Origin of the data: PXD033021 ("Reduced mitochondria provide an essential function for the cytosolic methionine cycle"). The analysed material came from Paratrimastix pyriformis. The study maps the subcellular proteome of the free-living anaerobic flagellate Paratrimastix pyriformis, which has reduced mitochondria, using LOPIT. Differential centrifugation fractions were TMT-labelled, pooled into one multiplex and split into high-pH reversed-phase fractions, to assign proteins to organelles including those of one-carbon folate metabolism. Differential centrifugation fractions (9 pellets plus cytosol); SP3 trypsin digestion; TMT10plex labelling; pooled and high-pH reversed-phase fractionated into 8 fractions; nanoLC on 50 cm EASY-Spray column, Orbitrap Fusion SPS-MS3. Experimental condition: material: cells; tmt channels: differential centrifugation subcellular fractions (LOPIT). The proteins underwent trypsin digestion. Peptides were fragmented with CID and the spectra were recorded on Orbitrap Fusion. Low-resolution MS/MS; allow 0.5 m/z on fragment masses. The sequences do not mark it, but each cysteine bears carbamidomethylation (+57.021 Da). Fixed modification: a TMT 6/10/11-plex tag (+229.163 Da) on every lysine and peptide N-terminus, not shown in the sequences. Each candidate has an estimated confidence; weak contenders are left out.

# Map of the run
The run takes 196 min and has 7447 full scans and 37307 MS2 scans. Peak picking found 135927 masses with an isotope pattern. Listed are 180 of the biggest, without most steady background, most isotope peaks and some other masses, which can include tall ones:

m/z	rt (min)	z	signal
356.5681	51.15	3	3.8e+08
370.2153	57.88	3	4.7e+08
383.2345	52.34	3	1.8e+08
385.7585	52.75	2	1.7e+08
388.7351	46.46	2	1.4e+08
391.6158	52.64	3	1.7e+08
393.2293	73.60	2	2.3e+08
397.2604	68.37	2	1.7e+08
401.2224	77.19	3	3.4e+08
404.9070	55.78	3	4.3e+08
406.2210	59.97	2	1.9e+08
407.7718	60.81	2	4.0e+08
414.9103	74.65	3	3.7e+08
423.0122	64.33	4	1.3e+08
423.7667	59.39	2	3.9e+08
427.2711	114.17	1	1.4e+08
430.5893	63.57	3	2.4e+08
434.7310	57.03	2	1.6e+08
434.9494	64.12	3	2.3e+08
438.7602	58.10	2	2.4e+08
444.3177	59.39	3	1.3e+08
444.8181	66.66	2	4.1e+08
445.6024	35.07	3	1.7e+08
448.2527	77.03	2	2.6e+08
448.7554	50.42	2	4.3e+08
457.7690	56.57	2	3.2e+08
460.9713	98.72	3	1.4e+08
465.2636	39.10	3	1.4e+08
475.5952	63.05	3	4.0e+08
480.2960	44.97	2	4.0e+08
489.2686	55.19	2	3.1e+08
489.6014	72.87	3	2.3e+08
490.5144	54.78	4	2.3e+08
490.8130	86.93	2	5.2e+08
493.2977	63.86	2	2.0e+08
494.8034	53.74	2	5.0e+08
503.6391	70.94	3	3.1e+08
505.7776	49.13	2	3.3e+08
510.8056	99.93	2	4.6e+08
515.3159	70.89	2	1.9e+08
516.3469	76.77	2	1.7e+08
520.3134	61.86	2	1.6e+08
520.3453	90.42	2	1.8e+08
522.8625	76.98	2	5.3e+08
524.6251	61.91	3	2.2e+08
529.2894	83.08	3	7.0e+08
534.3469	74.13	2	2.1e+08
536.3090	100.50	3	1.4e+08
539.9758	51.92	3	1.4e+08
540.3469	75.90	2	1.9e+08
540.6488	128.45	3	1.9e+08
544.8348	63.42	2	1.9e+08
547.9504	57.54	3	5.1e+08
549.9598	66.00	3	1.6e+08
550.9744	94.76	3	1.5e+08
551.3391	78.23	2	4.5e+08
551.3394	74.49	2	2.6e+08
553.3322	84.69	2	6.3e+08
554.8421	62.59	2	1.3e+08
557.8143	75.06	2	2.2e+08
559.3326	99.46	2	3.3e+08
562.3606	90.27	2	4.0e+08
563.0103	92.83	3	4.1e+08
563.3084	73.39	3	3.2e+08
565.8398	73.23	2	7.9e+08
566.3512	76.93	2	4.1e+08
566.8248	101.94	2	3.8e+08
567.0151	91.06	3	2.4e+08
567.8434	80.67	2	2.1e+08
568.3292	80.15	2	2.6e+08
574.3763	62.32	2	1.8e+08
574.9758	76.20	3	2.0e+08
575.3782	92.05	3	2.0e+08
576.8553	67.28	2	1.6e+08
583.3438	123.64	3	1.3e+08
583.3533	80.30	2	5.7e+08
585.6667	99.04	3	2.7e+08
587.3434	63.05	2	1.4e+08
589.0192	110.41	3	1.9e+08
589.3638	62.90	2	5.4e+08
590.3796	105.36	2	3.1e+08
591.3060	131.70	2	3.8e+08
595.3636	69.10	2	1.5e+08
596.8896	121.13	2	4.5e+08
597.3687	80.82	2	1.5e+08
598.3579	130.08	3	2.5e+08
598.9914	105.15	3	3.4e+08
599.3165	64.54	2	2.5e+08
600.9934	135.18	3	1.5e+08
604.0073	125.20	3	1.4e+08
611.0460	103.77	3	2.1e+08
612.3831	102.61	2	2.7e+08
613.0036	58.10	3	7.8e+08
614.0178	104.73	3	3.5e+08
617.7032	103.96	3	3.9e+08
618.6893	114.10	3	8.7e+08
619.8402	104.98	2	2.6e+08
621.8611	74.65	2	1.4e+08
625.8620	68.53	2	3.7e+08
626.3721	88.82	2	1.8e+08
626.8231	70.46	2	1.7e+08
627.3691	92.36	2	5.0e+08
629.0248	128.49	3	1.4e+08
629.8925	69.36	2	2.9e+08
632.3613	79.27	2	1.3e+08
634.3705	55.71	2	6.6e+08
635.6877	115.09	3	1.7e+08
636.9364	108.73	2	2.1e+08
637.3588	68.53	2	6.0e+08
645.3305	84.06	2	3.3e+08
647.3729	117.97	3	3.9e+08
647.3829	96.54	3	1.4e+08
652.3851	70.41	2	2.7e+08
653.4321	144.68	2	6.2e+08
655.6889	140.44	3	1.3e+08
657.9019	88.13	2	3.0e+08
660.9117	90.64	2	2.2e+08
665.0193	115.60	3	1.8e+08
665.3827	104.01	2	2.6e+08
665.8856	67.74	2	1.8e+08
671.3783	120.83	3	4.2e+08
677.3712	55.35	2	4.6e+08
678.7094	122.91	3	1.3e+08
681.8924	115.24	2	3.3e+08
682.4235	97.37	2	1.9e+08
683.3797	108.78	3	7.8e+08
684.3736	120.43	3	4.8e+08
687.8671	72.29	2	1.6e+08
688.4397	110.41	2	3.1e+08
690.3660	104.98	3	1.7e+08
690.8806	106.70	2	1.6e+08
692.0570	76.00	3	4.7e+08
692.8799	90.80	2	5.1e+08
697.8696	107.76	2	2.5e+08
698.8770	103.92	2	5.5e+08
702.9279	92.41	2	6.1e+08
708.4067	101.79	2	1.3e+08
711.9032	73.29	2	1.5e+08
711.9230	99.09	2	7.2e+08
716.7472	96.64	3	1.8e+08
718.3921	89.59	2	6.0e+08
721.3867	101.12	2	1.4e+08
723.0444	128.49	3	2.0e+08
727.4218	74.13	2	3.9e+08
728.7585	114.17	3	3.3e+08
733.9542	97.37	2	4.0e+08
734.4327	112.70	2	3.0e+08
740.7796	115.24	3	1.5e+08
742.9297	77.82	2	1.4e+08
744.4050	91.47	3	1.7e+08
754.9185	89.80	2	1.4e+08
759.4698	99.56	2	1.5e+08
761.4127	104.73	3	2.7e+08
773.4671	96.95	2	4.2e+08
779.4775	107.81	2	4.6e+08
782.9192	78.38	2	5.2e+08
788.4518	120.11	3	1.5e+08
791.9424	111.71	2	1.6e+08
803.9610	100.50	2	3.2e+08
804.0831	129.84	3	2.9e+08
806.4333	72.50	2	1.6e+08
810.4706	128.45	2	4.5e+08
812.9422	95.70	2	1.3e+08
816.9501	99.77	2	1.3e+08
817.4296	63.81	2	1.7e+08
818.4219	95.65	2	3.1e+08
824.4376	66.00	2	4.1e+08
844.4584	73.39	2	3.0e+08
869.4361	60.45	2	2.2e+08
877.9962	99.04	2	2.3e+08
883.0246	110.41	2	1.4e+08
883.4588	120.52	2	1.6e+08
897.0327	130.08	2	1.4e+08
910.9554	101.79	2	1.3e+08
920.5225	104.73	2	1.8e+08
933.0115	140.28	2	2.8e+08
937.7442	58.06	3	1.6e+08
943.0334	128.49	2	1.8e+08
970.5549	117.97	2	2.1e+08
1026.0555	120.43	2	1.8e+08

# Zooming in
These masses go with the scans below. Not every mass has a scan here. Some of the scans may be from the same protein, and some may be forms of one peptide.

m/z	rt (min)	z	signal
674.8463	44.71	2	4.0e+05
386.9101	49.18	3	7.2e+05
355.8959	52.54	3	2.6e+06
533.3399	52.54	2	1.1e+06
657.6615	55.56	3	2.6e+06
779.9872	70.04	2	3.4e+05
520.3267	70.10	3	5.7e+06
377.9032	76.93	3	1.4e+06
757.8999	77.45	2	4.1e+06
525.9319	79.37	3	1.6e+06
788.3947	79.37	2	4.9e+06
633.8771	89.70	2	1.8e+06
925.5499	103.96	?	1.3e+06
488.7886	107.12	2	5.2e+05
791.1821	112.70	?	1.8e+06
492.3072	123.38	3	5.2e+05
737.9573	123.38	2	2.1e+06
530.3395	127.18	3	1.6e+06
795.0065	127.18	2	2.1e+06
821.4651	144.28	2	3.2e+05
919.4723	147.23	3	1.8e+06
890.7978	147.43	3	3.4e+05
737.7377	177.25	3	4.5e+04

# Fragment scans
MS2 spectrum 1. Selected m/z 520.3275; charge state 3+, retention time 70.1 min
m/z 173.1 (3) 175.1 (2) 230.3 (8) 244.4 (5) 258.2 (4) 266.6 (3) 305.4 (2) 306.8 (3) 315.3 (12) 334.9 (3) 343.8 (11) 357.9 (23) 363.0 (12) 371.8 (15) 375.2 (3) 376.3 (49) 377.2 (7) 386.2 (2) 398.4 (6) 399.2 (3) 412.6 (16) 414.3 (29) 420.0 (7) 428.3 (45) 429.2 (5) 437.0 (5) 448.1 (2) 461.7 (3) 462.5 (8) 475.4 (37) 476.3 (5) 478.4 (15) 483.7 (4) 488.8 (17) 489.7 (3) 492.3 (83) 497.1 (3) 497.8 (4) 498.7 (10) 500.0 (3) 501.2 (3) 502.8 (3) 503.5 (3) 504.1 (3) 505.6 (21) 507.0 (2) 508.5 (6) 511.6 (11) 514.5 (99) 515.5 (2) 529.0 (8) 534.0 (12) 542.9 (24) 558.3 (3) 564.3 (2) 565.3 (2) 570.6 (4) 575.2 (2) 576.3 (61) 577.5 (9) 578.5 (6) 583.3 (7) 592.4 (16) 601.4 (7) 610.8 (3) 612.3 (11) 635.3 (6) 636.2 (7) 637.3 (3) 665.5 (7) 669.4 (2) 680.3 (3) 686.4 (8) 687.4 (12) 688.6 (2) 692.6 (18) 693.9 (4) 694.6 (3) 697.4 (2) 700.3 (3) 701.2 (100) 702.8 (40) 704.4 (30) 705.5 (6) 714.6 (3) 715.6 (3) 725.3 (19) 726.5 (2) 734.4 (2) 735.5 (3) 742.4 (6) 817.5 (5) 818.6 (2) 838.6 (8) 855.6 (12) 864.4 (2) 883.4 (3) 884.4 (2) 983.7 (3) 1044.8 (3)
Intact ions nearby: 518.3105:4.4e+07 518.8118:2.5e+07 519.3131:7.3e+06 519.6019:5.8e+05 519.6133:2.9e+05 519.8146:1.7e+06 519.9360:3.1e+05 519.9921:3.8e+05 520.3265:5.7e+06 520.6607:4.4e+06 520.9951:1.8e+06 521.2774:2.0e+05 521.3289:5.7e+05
Peak annotations:
m/z 376.3: y1+ +K
m/z 475.4: y2+ +V
m/z 576.3: y3+ +T
m/z 704.4: y4+ +Q
m/z 817.5: y5+ +L
m/z 386.2: b1+ +R
m/z 315.3: b3++ +EN
m/z 742.4: b4+ +L
m/z 371.8: b4++
m/z 855.6: b5+ +L
m/z 428.3: b5++
m/z 983.7: b6+ +Q
m/z 492.3: b6++
m/z 542.9: b7++ +T
m/z 592.4: b8++ +V
m/z 687.4: y4-NH3+
m/z 343.8: y4-H2O++
m/z 612.3: b3-NH3+
m/z 534.0: b7-H2O++
m/z 514.5: precursor-H2O+++
m/z 377.2: y1+ isotope
m/z 476.3: y2+ isotope
m/z 577.5: y3+ isotope
m/z 688.6: y4-NH3+ isotope
m/z 705.5: y4+ isotope
m/z 818.6: y5+ isotope
Top hit: RENLLQTVK (high, 99%)

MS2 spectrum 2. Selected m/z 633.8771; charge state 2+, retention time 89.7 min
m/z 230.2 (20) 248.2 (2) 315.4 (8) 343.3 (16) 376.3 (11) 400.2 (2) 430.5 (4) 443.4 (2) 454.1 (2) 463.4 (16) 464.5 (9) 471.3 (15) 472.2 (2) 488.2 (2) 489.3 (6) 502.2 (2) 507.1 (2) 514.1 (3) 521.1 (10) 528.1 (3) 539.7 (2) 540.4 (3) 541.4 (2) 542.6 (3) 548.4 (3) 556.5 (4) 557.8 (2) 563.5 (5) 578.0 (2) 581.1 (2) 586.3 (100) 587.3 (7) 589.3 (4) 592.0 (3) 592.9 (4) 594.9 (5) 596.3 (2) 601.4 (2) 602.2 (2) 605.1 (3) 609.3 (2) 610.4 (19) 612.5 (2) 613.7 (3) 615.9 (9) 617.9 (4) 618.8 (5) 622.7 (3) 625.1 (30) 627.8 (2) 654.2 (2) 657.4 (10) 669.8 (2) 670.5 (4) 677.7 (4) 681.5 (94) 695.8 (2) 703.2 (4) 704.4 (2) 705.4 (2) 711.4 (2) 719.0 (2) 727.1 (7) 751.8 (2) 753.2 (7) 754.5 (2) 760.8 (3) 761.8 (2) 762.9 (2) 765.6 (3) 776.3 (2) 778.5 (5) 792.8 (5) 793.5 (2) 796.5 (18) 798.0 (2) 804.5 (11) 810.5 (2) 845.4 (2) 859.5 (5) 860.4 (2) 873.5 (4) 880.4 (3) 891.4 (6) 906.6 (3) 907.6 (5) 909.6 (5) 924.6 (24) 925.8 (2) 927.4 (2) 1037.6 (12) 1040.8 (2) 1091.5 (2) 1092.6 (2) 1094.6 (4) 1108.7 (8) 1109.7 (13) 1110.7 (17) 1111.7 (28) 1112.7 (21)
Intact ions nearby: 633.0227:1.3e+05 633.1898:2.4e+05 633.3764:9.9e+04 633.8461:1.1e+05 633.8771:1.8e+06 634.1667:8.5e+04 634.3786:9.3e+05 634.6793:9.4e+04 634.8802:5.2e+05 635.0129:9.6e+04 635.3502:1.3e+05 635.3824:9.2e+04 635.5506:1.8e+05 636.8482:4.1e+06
Peak annotations:
m/z 376.3: y1+ +K
m/z 463.4: y2+ +S
m/z 610.4: y3+ +F
m/z 681.5: y4+ +A
m/z 796.5: y5+ +D
m/z 924.6: y6+ +Q
m/z 343.3: b1+ +L
m/z 471.3: b2+ +Q
m/z 586.3: b3+ +D
m/z 657.4: b4+ +A
m/z 804.5: b5+ +F
m/z 891.4: b6+ +S
m/z 778.5: y5-H2O+
m/z 906.6: y6-H2O+
m/z 873.5: b6-H2O+
m/z 443.4: a2+
m/z 625.1: precursor-H2O++
m/z 472.2: b2+ isotope
m/z 587.3: b3+ isotope
Top hit: LQDAFSK (high, 99%)

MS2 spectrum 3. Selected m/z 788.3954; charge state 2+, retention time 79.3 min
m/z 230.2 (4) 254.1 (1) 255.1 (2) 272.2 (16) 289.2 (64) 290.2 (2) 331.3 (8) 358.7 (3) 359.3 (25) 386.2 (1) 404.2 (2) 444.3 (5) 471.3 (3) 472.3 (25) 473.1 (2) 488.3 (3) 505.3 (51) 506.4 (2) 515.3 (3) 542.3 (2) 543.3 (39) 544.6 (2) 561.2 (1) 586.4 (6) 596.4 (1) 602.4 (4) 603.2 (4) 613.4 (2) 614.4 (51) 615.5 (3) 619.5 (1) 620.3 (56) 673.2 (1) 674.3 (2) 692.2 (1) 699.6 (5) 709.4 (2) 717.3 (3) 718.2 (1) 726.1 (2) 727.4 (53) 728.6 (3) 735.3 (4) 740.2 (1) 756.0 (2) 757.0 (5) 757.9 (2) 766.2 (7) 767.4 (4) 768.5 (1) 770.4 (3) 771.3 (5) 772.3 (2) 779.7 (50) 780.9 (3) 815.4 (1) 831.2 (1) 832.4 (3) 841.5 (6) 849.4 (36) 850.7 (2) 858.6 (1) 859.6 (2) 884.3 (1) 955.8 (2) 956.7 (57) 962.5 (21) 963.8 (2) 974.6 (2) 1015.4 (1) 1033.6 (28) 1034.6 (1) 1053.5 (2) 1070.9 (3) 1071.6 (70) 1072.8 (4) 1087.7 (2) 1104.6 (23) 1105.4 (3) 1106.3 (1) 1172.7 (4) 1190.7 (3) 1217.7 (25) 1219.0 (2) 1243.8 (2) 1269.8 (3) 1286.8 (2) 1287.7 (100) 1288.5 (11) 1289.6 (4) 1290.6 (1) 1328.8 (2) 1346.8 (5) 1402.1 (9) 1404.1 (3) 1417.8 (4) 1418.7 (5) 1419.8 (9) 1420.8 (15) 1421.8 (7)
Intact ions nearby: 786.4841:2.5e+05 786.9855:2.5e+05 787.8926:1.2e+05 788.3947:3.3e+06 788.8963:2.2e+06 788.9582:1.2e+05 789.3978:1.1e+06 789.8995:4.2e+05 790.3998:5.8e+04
Peak annotations:
m/z 289.2: y2+ +NR
m/z 505.3: y4+ +TD
m/z 620.3: y5+ +D
m/z 735.3: y6+ +D
m/z 849.4: y8+ +GG
m/z 962.5: y9+ +L
m/z 1033.6: y10+ +A
m/z 1104.6: y11+ +A
m/z 1217.7: y12+ +L
m/z 359.3: b1+ +E
m/z 472.3: b2+ +L
m/z 543.3: b3+ +A
m/z 614.4: b4+ +A
m/z 727.4: b5+ +L
m/z 841.5: b7+ +GG
m/z 956.7: b8+ +D
m/z 1071.6: b9+ +D
m/z 1172.7: b10+ +T
m/z 1287.7: b11+ +D
m/z 272.2: y2-NH3+
m/z 488.3: y4-NH3+
m/z 602.4: y5-H2O+
m/z 603.2: y5-NH3+
m/z 717.3: y6-H2O+
m/z 832.4: y8-NH3+
m/z 331.3: a1+
m/z 444.3: a2+
m/z 586.4: a4+
m/z 699.6: a5+
m/z 779.7: precursor-H2O++
m/z 506.4: y4+ isotope
m/z 615.5: b4+ isotope
m/z 718.2: y6-H2O+ isotope
m/z 728.6: b5+ isotope
m/z 1034.6: y10+ isotope
m/z 1105.4: y11+ isotope
Top hit: ELAALGGDDTDNR (high, 99%)

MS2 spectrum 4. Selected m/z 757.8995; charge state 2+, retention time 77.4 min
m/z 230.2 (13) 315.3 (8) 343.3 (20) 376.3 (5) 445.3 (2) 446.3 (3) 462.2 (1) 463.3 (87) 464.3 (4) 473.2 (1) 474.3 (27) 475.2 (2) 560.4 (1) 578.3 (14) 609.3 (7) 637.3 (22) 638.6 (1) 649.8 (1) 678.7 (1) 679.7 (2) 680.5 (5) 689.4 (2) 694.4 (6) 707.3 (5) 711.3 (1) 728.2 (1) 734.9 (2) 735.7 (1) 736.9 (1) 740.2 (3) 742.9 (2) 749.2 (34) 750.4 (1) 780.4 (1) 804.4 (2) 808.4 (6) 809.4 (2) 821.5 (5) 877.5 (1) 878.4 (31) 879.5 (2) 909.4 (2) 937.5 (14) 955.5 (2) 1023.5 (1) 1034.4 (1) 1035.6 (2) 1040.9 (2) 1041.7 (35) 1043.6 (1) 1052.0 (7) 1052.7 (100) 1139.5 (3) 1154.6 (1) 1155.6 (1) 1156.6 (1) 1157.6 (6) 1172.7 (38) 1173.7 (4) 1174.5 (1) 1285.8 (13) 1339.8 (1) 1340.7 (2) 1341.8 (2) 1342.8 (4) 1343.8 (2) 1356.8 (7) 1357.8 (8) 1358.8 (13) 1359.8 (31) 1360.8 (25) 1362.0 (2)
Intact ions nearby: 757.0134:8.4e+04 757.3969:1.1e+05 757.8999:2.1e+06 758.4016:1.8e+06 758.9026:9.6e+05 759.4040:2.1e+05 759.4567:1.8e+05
Peak annotations:
m/z 376.3: y1+ +K
m/z 463.3: y2+ +S
m/z 578.3: y3+ +D
m/z 707.3: y4+ +E
m/z 821.5: y5+ +N
m/z 878.4: y6+ +G
m/z 1041.7: y7+ +Y
m/z 1172.7: y8+ +M
m/z 343.3: b1+ +L
m/z 474.3: b2+ +M
m/z 637.3: b3+ +Y
m/z 694.4: b4+ +G
m/z 808.4: b5+ +N
m/z 937.5: b6+ +E
m/z 1139.5: b8+ +DS
m/z 689.4: y4-H2O+
m/z 1035.6: b7-NH3+
m/z 315.3: a1+
m/z 609.3: a3+
m/z 749.2: precursor-H2O++
m/z 464.3: y2+ isotope
m/z 475.2: b2+ isotope
m/z 809.4: b5+ isotope
m/z 879.5: y6+ isotope
m/z 1173.7: y8+ isotope
Top hit: LMYGNEDSK (high, 99%)

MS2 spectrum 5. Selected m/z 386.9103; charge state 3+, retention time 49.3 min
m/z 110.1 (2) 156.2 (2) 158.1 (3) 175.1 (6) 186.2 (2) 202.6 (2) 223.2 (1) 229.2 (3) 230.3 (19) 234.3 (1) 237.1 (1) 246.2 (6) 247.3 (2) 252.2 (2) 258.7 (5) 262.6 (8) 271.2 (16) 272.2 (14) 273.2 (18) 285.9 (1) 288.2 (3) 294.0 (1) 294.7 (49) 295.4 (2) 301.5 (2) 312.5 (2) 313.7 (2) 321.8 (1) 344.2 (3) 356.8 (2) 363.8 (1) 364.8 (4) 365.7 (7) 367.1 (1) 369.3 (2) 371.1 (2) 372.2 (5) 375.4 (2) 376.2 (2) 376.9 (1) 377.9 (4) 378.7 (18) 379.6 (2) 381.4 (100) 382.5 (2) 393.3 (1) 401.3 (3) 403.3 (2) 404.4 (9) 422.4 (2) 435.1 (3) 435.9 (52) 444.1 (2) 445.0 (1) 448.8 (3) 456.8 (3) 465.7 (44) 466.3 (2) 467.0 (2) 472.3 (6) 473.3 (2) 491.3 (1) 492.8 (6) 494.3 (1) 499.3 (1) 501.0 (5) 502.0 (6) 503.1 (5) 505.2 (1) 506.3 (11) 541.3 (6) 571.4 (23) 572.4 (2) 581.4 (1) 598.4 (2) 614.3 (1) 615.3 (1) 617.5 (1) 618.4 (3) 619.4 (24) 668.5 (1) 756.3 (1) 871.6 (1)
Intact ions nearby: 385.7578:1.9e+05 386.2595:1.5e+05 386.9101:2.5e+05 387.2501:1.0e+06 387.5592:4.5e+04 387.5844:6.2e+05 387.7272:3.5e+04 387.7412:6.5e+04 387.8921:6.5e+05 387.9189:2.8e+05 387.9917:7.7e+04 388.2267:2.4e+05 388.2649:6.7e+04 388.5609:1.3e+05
Peak annotations:
m/z 175.1: y1+ +R
m/z 288.2: y2+ +I
m/z 401.3: y3+ +I
m/z 472.3: y4+ +A
m/z 571.4: y5+ +V
m/z 294.7: b3++ +RSD
m/z 435.9: b6++ +VAI
m/z 492.8: b7++ +I
m/z 158.1: y1-NH3+
m/z 271.2: y2-NH3+
m/z 572.4: y5+ isotope
Top hit: RSDVAIIR (fairly high, 90%)

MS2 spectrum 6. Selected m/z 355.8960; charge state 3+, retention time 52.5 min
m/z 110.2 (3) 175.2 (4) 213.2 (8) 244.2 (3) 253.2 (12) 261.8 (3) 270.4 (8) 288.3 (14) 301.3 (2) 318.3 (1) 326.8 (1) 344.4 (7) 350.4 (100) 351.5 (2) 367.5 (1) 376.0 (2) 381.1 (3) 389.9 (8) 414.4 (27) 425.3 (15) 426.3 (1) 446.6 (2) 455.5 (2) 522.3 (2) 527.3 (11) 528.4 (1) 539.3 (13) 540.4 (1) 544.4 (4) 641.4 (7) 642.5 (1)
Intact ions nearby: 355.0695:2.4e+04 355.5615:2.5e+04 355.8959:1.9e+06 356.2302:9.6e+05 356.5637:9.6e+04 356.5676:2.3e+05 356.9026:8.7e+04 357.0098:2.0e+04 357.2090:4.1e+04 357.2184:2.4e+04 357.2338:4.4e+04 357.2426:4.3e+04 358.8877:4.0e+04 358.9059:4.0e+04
Peak annotations:
m/z 175.2: y1+ +R
m/z 288.3: y2+ +I
m/z 425.3: y3+ +H
m/z 213.2: y3++
m/z 539.3: y4+ +N
m/z 270.4: y4++
m/z 301.3: b1+ +A
m/z 414.4: b2+ +L
m/z 527.3: b3+ +I
m/z 641.4: b4+ +N
m/z 389.9: b5++ +H
m/z 446.6: b6++ +I
m/z 522.3: y4-NH3+
m/z 350.4: precursor-H2O+++
m/z 110.2: H immonium
m/z 426.3: y3+ isotope
m/z 528.4: b3+ isotope
m/z 540.4: y4+ isotope
m/z 642.5: b4+ isotope
Top hit: ALINHIR (high, 99%)

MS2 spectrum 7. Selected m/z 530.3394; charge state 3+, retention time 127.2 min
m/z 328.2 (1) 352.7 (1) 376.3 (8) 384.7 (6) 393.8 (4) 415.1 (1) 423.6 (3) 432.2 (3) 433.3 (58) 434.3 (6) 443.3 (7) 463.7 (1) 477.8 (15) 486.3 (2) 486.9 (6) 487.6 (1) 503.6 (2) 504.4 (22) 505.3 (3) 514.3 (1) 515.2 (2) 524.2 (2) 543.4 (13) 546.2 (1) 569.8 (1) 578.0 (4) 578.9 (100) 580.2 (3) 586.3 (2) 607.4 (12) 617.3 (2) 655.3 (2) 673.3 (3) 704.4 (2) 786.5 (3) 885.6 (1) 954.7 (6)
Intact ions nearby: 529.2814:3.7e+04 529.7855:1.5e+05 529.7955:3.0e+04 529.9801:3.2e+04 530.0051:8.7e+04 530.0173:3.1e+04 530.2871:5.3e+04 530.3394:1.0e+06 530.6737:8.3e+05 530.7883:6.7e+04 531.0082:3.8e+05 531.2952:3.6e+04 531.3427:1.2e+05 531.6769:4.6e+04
Peak annotations:
m/z 376.3: y1+ +K
m/z 433.3: y2+ +G
m/z 504.4: y3+ +A
m/z 673.3: b5+
m/z 786.5: b6+ +I
m/z 443.3: b7++ +V
m/z 486.9: b8++ +S
m/z 578.9: b10++ +LA
m/z 607.4: b11++ +G
m/z 384.7: b6-H2O++
m/z 477.8: b8-H2O++
m/z 505.3: y3+ isotope
Top hit: GSIVSIVSLAGK (high, 99%)

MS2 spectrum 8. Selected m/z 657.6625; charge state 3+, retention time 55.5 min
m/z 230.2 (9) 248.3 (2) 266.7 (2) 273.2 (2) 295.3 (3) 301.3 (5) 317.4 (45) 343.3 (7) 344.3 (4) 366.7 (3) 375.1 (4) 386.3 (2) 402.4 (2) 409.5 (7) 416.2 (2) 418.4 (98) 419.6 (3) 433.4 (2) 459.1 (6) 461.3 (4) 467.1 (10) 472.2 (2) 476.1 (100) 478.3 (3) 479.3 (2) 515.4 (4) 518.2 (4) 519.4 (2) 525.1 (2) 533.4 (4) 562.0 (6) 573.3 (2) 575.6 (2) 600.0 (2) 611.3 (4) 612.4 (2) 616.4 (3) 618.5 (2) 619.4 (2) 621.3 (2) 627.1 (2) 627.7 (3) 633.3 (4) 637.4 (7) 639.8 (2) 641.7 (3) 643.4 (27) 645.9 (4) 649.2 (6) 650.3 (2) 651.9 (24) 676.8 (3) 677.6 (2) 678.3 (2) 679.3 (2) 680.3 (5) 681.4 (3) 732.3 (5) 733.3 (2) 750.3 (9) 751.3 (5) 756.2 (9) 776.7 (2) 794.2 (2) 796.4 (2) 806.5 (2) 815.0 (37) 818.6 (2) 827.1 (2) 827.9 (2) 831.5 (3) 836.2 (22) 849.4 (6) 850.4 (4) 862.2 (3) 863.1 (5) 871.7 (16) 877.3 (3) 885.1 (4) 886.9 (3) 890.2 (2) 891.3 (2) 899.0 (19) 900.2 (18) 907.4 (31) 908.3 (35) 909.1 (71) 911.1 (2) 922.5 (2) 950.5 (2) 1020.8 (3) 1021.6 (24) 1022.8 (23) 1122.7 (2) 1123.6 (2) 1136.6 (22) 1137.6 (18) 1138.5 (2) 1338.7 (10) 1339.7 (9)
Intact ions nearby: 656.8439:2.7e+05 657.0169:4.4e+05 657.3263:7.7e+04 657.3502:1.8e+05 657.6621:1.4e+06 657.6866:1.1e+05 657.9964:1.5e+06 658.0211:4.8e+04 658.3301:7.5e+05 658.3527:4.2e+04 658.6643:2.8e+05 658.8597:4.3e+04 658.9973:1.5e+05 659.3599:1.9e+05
Peak annotations:
m/z 317.4: y3++ +TKR
m/z 418.4: y5++ +SD
m/z 950.5: y6+ +D
m/z 476.1: y6++
m/z 533.4: y7++ +D
m/z 562.0: y8++ +G
m/z 611.3: y9++ +V
m/z 756.2: y12++ +GMT
m/z 836.2: y13++ +C
m/z 301.3: b1+ +A
m/z 461.3: b2+ +C
m/z 518.2: b3+ +G
m/z 750.3: b5+ +MT
m/z 849.4: b6+ +V
m/z 1021.6: b8+ +GD
m/z 1136.6: b9+ +D
m/z 1338.7: b11+ +SD
m/z 899.0: b13++ +TK
m/z 515.4: y2-NH3+
m/z 616.4: y3-NH3+
m/z 831.5: b6-H2O+
m/z 273.2: a1+
m/z 433.4: a2+
m/z 651.9: precursor-H2O+++
m/z 519.4: b3+ isotope
m/z 751.3: b5+ isotope
m/z 850.4: b6+ isotope
m/z 1137.6: b9+ isotope
m/z 1339.7: b11+ isotope
Top hit: ACGMTVGDDSDTKR (high, 99%)

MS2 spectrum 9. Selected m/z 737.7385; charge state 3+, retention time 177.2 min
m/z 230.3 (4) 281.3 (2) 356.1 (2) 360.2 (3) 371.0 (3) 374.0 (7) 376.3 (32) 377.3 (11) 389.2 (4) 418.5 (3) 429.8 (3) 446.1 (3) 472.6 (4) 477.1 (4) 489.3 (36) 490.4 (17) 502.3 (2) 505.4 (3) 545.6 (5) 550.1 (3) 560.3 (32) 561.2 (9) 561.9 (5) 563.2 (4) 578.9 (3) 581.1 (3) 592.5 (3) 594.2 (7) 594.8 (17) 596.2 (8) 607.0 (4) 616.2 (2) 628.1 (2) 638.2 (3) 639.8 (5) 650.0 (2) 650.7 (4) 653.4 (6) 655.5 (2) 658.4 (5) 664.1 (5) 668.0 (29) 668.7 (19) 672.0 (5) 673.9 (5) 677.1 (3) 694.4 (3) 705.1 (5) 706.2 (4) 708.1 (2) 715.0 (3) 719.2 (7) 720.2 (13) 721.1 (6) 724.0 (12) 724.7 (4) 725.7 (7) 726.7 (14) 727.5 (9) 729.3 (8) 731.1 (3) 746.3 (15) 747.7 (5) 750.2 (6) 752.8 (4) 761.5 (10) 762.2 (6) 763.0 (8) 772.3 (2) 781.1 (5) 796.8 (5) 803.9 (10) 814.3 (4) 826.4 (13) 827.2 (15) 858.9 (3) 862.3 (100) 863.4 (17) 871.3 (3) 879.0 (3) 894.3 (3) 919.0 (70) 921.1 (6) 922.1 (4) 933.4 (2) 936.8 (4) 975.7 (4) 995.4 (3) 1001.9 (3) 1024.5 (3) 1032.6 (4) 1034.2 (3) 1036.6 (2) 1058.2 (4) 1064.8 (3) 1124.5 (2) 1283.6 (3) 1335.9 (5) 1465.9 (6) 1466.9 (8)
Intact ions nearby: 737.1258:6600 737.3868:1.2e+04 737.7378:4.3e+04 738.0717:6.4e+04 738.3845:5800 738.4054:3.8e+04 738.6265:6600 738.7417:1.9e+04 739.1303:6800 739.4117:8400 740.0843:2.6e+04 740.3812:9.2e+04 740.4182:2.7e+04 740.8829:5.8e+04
Peak annotations:
m/z 376.3: y1+ +K
m/z 489.3: y2+ +I
m/z 560.3: y3+ +A
m/z 746.3: y4+ +W
m/z 1024.5: y6+ +FM
m/z 761.5: b5+
m/z 668.0: b10++
m/z 862.3: b13++ +MWA
m/z 668.7: y9-H2O++ or y9-NH3++
m/z 826.4: b12++ or y12++
m/z 377.3: y1+ isotope
Top hit: SLMSIPEEAFMWAIK (high, 99%)

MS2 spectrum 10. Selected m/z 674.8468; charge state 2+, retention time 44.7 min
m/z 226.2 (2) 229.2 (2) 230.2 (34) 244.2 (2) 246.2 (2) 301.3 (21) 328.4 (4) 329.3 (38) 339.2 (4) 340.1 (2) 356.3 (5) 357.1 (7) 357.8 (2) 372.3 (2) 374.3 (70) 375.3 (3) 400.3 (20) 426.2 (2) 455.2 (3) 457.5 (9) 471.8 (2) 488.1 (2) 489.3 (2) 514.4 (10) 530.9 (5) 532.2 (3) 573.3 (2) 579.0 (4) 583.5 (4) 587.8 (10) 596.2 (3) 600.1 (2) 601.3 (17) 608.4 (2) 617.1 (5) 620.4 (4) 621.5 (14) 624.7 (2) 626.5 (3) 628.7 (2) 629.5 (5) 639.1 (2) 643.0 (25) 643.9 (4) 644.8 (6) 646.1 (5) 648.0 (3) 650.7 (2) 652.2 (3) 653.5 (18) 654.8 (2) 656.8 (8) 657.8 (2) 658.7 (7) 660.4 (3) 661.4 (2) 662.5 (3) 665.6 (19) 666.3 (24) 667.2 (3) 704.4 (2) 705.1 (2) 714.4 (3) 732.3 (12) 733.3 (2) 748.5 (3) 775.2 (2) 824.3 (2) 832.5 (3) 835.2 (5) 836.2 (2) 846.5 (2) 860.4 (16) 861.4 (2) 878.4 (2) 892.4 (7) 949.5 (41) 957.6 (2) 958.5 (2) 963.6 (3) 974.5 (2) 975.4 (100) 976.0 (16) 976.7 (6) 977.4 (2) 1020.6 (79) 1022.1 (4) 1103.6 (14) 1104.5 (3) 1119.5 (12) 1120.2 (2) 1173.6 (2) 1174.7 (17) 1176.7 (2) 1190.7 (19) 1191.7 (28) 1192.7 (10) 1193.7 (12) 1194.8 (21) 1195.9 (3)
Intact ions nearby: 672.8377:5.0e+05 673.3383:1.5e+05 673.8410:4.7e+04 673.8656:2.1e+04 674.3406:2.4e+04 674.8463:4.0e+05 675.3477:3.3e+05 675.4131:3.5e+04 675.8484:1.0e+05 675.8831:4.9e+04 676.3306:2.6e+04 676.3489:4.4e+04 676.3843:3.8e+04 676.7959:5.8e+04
Peak annotations:
m/z 246.2: y2+ +AR
m/z 374.3: y3+ +Q
m/z 489.3: y4+ +D
m/z 748.5: y6+ +MQ
m/z 892.4: y8+ +GS
m/z 949.5: y9+ +G
m/z 1020.6: y10+ +A
m/z 329.3: b1+ +V
m/z 400.3: b2+ +A
m/z 457.5: b3+ +G
m/z 514.4: b4+ +G
m/z 601.3: b5+ +S
m/z 732.3: b6+ +M
m/z 860.4: b7+ +Q
m/z 975.4: b8+ +D
m/z 1103.6: b9+ +Q
m/z 1174.7: b10+ +A
m/z 229.2: y2-NH3+
m/z 356.3: y3-H2O+
m/z 583.5: b5-H2O+
m/z 714.4: b6-H2O+
m/z 957.6: b8-H2O+
m/z 301.3: a1+
m/z 372.3: a2+
m/z 375.3: y3+ isotope
m/z 733.3: b6+ isotope
m/z 861.4: b7+ isotope
m/z 1104.5: b9+ isotope
Top hit: VAGGSMQDQAR (high, 99%)

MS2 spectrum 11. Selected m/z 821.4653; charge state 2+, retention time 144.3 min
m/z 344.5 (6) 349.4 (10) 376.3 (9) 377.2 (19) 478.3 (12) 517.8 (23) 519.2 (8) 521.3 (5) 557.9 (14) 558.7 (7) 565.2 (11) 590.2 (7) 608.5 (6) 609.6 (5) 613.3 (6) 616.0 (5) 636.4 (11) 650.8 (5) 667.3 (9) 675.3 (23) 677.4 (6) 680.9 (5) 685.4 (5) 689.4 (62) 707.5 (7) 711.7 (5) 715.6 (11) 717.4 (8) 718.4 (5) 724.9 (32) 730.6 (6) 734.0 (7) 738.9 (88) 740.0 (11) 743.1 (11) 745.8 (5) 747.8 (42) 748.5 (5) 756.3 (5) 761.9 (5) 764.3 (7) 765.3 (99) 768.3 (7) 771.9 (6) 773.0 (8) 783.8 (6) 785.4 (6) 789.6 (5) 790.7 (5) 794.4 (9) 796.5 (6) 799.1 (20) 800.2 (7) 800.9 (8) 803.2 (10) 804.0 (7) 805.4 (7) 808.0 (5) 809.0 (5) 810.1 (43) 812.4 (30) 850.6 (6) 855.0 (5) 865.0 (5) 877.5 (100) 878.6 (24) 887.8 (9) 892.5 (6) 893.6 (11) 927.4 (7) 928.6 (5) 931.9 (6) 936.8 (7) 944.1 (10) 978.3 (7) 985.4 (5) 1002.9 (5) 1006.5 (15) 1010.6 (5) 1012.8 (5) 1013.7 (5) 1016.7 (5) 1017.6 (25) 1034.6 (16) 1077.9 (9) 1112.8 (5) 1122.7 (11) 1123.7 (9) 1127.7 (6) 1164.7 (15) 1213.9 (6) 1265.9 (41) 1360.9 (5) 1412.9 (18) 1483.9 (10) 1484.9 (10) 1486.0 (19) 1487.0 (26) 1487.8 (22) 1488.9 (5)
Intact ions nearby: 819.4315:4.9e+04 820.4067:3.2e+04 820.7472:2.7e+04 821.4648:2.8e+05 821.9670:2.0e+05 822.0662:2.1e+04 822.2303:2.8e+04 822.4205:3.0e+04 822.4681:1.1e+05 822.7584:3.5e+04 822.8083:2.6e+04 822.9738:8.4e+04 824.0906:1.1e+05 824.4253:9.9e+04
Peak annotations:
m/z 877.5: y7+
m/z 1006.5: y8+ +E
m/z 1164.7: y10+ +SA
m/z 1265.9: y11+ +T
m/z 377.2: b1+ +F
m/z 478.3: b2+ +T
m/z 636.4: b4+ +SA
m/z 765.3: b5+ +E
m/z 1034.6: b7+ +IR
m/z 517.8: b7++
m/z 689.4: b10++ +PVF
m/z 738.9: b11++ +V
m/z 1016.7: b7-H2O+
m/z 1017.6: b7-NH3+
m/z 812.4: precursor-H2O++
m/z 878.6: y7+ isotope
Top hit: FTSAEIRPVFVF (high, 99%)

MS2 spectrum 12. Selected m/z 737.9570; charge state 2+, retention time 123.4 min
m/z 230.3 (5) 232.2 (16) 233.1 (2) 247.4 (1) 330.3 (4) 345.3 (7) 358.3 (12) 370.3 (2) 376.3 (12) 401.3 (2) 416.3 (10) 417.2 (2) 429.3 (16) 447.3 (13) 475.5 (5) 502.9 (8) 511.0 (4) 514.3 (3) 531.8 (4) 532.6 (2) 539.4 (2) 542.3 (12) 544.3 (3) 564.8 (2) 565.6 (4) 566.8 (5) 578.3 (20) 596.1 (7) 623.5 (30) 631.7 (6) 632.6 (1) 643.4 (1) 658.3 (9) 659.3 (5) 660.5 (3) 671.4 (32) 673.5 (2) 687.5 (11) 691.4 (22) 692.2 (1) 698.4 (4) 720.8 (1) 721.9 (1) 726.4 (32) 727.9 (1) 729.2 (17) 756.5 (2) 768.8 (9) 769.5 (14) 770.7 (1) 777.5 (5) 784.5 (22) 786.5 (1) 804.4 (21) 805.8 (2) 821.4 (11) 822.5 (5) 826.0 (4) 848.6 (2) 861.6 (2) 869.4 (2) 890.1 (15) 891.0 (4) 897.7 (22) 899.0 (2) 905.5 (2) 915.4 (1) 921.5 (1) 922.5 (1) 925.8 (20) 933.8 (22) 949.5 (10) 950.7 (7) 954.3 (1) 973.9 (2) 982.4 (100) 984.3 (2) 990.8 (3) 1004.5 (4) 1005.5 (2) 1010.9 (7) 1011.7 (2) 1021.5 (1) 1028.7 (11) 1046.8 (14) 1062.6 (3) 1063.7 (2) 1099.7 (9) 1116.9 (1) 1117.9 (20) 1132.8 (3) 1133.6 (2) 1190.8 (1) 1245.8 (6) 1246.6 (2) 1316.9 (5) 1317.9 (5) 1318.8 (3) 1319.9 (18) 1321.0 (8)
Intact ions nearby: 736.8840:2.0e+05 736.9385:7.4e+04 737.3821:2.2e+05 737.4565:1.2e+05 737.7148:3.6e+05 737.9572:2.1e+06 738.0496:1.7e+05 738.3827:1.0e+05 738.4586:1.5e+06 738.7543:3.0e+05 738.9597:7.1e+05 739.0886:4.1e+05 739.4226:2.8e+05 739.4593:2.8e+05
Peak annotations:
m/z 376.3: y1+ +K
m/z 447.3: y2+ +A
m/z 578.3: y3+ +M
m/z 691.4: y4+ +L
m/z 804.4: y5+ +I
m/z 933.8: y6+ +E
m/z 1046.8: y7+ +L
m/z 1117.9: y8+ +A
m/z 358.3: b1+ +Q
m/z 429.3: b2+ +A
m/z 542.3: b3+ +L
m/z 671.4: b4+ +E
m/z 784.5: b5+ +I
m/z 897.7: b6+ +L
m/z 1099.7: b8+ +MA
m/z 330.3: a1+
m/z 514.3: a3+
m/z 1028.7: b7+ or y7-H2O+
m/z 729.2: precursor-H2O++
Top hit: QALEILMAK (high, 99%)

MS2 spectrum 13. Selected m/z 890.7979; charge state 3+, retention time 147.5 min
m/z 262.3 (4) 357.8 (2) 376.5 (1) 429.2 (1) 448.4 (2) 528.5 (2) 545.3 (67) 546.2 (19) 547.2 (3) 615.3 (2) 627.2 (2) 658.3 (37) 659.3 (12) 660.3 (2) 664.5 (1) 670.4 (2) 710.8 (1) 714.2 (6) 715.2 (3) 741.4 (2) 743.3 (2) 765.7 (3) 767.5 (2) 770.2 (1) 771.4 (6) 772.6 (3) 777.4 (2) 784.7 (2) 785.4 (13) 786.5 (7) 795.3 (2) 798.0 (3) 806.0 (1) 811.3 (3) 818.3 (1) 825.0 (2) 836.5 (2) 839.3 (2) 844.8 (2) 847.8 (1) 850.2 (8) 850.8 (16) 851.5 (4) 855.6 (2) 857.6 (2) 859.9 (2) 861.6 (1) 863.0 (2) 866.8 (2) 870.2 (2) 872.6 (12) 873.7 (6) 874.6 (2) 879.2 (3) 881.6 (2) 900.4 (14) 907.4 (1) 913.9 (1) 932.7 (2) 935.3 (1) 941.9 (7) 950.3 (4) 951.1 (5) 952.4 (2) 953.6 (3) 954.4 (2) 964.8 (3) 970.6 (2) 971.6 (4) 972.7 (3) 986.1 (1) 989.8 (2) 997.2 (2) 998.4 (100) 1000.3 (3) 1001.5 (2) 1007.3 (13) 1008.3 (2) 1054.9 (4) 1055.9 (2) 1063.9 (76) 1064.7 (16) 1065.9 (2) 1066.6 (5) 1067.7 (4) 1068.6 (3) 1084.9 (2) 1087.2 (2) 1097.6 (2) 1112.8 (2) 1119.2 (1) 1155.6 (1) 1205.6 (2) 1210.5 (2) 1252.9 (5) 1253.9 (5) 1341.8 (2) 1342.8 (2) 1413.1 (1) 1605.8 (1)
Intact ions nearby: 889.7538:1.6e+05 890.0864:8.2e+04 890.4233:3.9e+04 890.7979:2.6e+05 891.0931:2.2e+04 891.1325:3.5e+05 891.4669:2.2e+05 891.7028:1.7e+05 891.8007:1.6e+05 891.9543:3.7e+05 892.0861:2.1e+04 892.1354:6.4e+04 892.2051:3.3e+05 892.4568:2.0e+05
Peak annotations:
m/z 262.3: y2+ +SR
m/z 448.4: y4+ +GE
m/z 545.3: y5+ +P
m/z 658.3: y6+ +L
m/z 771.4: y7+ +L
m/z 872.6: y8+ +T
m/z 971.6: y9+ +V
m/z 714.2: b5+
m/z 785.4: b6+ +A
m/z 1066.6: b9+ +PAL
m/z 900.4: b15++
m/z 1007.3: b17++ +TL
m/z 1063.9: b18++ +L
m/z 998.4: b17-H2O++
m/z 850.2: b14++ or y15-H2O++
m/z 546.2: y5+ isotope
m/z 659.3: y6+ isotope
m/z 715.2: b5+ isotope
m/z 772.6: y7+ isotope
m/z 786.5: b6+ isotope
m/z 873.7: y8+ isotope
m/z 972.7: y9+ isotope
m/z 1067.7: b9+ isotope
Top hit: AGQEVAPALWSDNMVTLLPGESR (high, 99%)

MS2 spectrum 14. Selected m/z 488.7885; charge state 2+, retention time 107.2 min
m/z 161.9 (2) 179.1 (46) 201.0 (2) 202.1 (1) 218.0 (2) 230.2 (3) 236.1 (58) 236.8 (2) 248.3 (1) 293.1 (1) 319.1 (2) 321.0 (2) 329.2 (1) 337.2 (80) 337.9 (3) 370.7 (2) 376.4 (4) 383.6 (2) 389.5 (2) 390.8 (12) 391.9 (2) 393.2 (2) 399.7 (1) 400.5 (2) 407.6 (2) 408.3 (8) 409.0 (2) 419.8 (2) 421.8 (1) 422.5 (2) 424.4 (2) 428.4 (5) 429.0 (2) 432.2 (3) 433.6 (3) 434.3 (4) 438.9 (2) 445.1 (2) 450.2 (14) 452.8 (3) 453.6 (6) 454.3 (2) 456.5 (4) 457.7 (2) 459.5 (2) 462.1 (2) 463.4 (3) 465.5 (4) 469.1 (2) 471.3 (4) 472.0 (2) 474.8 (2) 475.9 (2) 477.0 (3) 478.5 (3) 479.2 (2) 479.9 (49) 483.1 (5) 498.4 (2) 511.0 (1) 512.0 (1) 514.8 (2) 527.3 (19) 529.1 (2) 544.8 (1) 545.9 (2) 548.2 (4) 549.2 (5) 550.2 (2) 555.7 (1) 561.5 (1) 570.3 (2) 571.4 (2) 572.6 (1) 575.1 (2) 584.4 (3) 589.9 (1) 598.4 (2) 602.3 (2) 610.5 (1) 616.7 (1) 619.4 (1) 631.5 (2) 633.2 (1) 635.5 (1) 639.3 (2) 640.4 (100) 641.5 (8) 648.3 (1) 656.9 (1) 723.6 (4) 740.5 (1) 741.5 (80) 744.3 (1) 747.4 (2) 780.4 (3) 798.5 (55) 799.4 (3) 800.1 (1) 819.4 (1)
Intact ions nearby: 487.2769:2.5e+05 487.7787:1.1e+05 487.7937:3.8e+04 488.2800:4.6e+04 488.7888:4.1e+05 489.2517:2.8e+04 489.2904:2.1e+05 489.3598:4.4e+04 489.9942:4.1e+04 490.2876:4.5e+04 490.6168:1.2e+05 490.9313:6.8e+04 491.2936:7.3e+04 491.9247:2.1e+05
Peak annotations:
m/z 179.1: y1+ +C
m/z 236.1: y2+ +G
m/z 337.2: y3+ +T
m/z 450.2: y4+ +I
m/z 549.2: y5+ +V
m/z 428.4: b2+ +VV
m/z 527.3: b3+ +V
m/z 640.4: b4+ +I
m/z 741.5: b5+ +T
m/z 798.5: b6+ +G
m/z 218.0: y2-H2O+
m/z 432.2: y4-H2O+
m/z 723.6: b5-H2O+
m/z 479.9: precursor-H2O++
m/z 550.2: y5+ isotope
m/z 641.5: b4+ isotope
m/z 799.4: b6+ isotope
Top hit: VVVITGC (fairly high, 85%); VVVLTGC (very low, 10%)
The sequence fits with Ile and with Leu.

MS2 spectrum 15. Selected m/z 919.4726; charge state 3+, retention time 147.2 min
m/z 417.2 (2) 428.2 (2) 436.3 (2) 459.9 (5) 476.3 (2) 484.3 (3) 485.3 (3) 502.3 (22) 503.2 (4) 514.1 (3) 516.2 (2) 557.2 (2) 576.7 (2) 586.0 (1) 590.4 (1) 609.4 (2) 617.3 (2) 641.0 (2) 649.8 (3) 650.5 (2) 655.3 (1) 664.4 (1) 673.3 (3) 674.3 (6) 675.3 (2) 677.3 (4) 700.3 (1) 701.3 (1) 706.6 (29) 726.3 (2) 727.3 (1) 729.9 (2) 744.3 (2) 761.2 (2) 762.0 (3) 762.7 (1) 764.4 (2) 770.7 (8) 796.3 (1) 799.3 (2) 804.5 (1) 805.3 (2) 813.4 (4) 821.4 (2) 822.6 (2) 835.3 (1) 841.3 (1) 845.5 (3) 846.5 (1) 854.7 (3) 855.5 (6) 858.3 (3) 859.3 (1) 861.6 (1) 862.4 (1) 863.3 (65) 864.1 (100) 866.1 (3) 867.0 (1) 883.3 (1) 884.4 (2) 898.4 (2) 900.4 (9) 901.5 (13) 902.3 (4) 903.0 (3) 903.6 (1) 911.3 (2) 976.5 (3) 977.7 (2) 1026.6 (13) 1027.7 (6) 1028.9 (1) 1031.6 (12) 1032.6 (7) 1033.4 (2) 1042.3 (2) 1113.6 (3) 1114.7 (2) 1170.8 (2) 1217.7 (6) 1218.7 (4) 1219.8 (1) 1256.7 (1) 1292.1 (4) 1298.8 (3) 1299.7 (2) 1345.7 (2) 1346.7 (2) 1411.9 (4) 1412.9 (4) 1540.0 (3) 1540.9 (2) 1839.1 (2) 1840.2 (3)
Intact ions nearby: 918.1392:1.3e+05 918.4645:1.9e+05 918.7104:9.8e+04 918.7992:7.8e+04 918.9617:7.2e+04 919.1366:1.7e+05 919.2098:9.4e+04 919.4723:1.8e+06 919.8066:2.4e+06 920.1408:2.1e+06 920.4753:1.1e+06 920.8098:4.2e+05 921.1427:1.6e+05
Peak annotations:
m/z 502.3: y4+
m/z 674.3: y6+ +GD
m/z 821.4: y7+ +F
m/z 459.9: y8++ +P
m/z 1031.6: y9+ +I
m/z 1217.7: y10+ +W
m/z 673.3: y11++ +Q
m/z 866.1: y15++
m/z 677.3: b4+
m/z 764.4: b5+ +S
m/z 1026.6: b7+ +VY
m/z 1113.6: b8+ +S
m/z 1298.8: b10+ +GQ
m/z 1411.9: b11+ +L
m/z 706.6: b11++
m/z 1540.0: b12+ +Q
m/z 770.7: b12++
m/z 484.3: y4-H2O+
m/z 900.4: y8-H2O+
m/z 901.5: y8-NH3+
m/z 845.5: b6-H2O+
m/z 854.7: b13-H2O++
m/z 863.3: b13++ or b6+
m/z 503.2: y4+ isotope
m/z 675.3: y6+ isotope
m/z 846.5: b6-H2O+ isotope
m/z 902.3: y8-NH3+ isotope
m/z 1027.7: b7+ isotope
m/z 1032.6: y9+ isotope
m/z 1114.7: b8+ isotope
m/z 1218.7: y10+ isotope
m/z 1299.7: b10+ isotope
m/z 1412.9: b11+ isotope
m/z 1540.9: b12+ isotope
Top hit: FVNSSVYSGQLQWIPFGDQQAR (high, 99%)

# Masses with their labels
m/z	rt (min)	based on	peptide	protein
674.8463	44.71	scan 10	VAGGSMQDQAR	Exo-beta-D-glucosaminidase (A0ABQ8UQ41)
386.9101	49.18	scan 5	RSDVAIIR	dynamin GTPase (A0ABQ8UNK2)
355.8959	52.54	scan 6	ALINHIR	dynamin GTPase (A0ABQ8UNK2)
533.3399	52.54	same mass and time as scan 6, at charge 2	ALINHIR	dynamin GTPase (A0ABQ8UNK2)
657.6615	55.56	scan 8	ACGMTVGDDSDTKR	dynamin GTPase (A0ABQ8UNK2)
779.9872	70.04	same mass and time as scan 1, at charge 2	RENLLQTVK	Short chain dehydrogenase (A0ABQ8UIF2)
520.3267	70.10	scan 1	RENLLQTVK	Short chain dehydrogenase (A0ABQ8UIF2)
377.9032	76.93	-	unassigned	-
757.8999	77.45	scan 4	LMYGNEDSK	Xpg i-region protein (A0ABQ8UIS4)
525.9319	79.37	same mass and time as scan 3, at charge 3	ELAALGGDDTDNR	dynamin GTPase (A0ABQ8UNK2)
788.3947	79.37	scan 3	ELAALGGDDTDNR	dynamin GTPase (A0ABQ8UNK2)
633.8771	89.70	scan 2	LQDAFSK	dynamin GTPase (A0ABQ8UNK2)
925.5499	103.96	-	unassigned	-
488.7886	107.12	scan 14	VVVITGC	Short chain dehydrogenase (A0ABQ8UIF2)
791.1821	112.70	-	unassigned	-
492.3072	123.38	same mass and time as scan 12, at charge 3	QALEILMAK	DNA-directed RNA polymerases I and III subunit RPAC1 (A0ABQ8UMP2)
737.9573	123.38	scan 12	QALEILMAK	DNA-directed RNA polymerases I and III subunit RPAC1 (A0ABQ8UMP2)
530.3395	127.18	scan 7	GSIVSIVSLAGK	Short chain dehydrogenase (A0ABQ8UIF2)
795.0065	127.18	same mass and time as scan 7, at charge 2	GSIVSIVSLAGK	Short chain dehydrogenase (A0ABQ8UIF2)
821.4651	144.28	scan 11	FTSAEIRPVFVF	Xpg i-region protein (A0ABQ8UIS4)
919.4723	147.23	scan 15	FVNSSVYSGQLQWIPFGDQQAR	DNA-directed RNA polymerases I and III subunit RPAC1 (A0ABQ8UMP2)
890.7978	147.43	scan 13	AGQEVAPALWSDNMVTLLPGESR	Exo-beta-D-glucosaminidase (A0ABQ8UQ41)
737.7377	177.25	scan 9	SLMSIPEEAFMWAIK	dynamin GTPase (A0ABQ8UNK2)

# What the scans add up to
- Scans 1, 7 and 14: 3 peptides of Short chain dehydrogenase (PAPYR_5046, A0ABQ8UIF2). These scans cover residues 37-43, 68-76 and 166-177 of its 302 residues.
- Scans 2, 3, 5, 6, 8 and 9: 6 peptides of dynamin GTPase (PAPYR_3413, A0ABQ8UNK2). These scans cover residues 79-85, 347-353, 373-385, 498-512 and 726-746 of its 834 residues.
- Scans 4 and 11: 2 peptides of Xpg i-region protein (PAPYR_4929, A0ABQ8UIS4). These scans cover residues 66-77 and 105-113 of its 296 residues.
- Scans 10 and 13: 2 peptides of Exo-beta-D-glucosaminidase (PAPYR_3238, A0ABQ8UQ41). These scans cover residues 844-854 and 1245-1267 of its 1293 residues.
- Scans 12 and 15: 2 peptides of DNA-directed RNA polymerases I and III subunit RPAC1 (PAPYR_4274, A0ABQ8UMP2). These scans cover residues 165-186 and 333-341 of its 352 residues.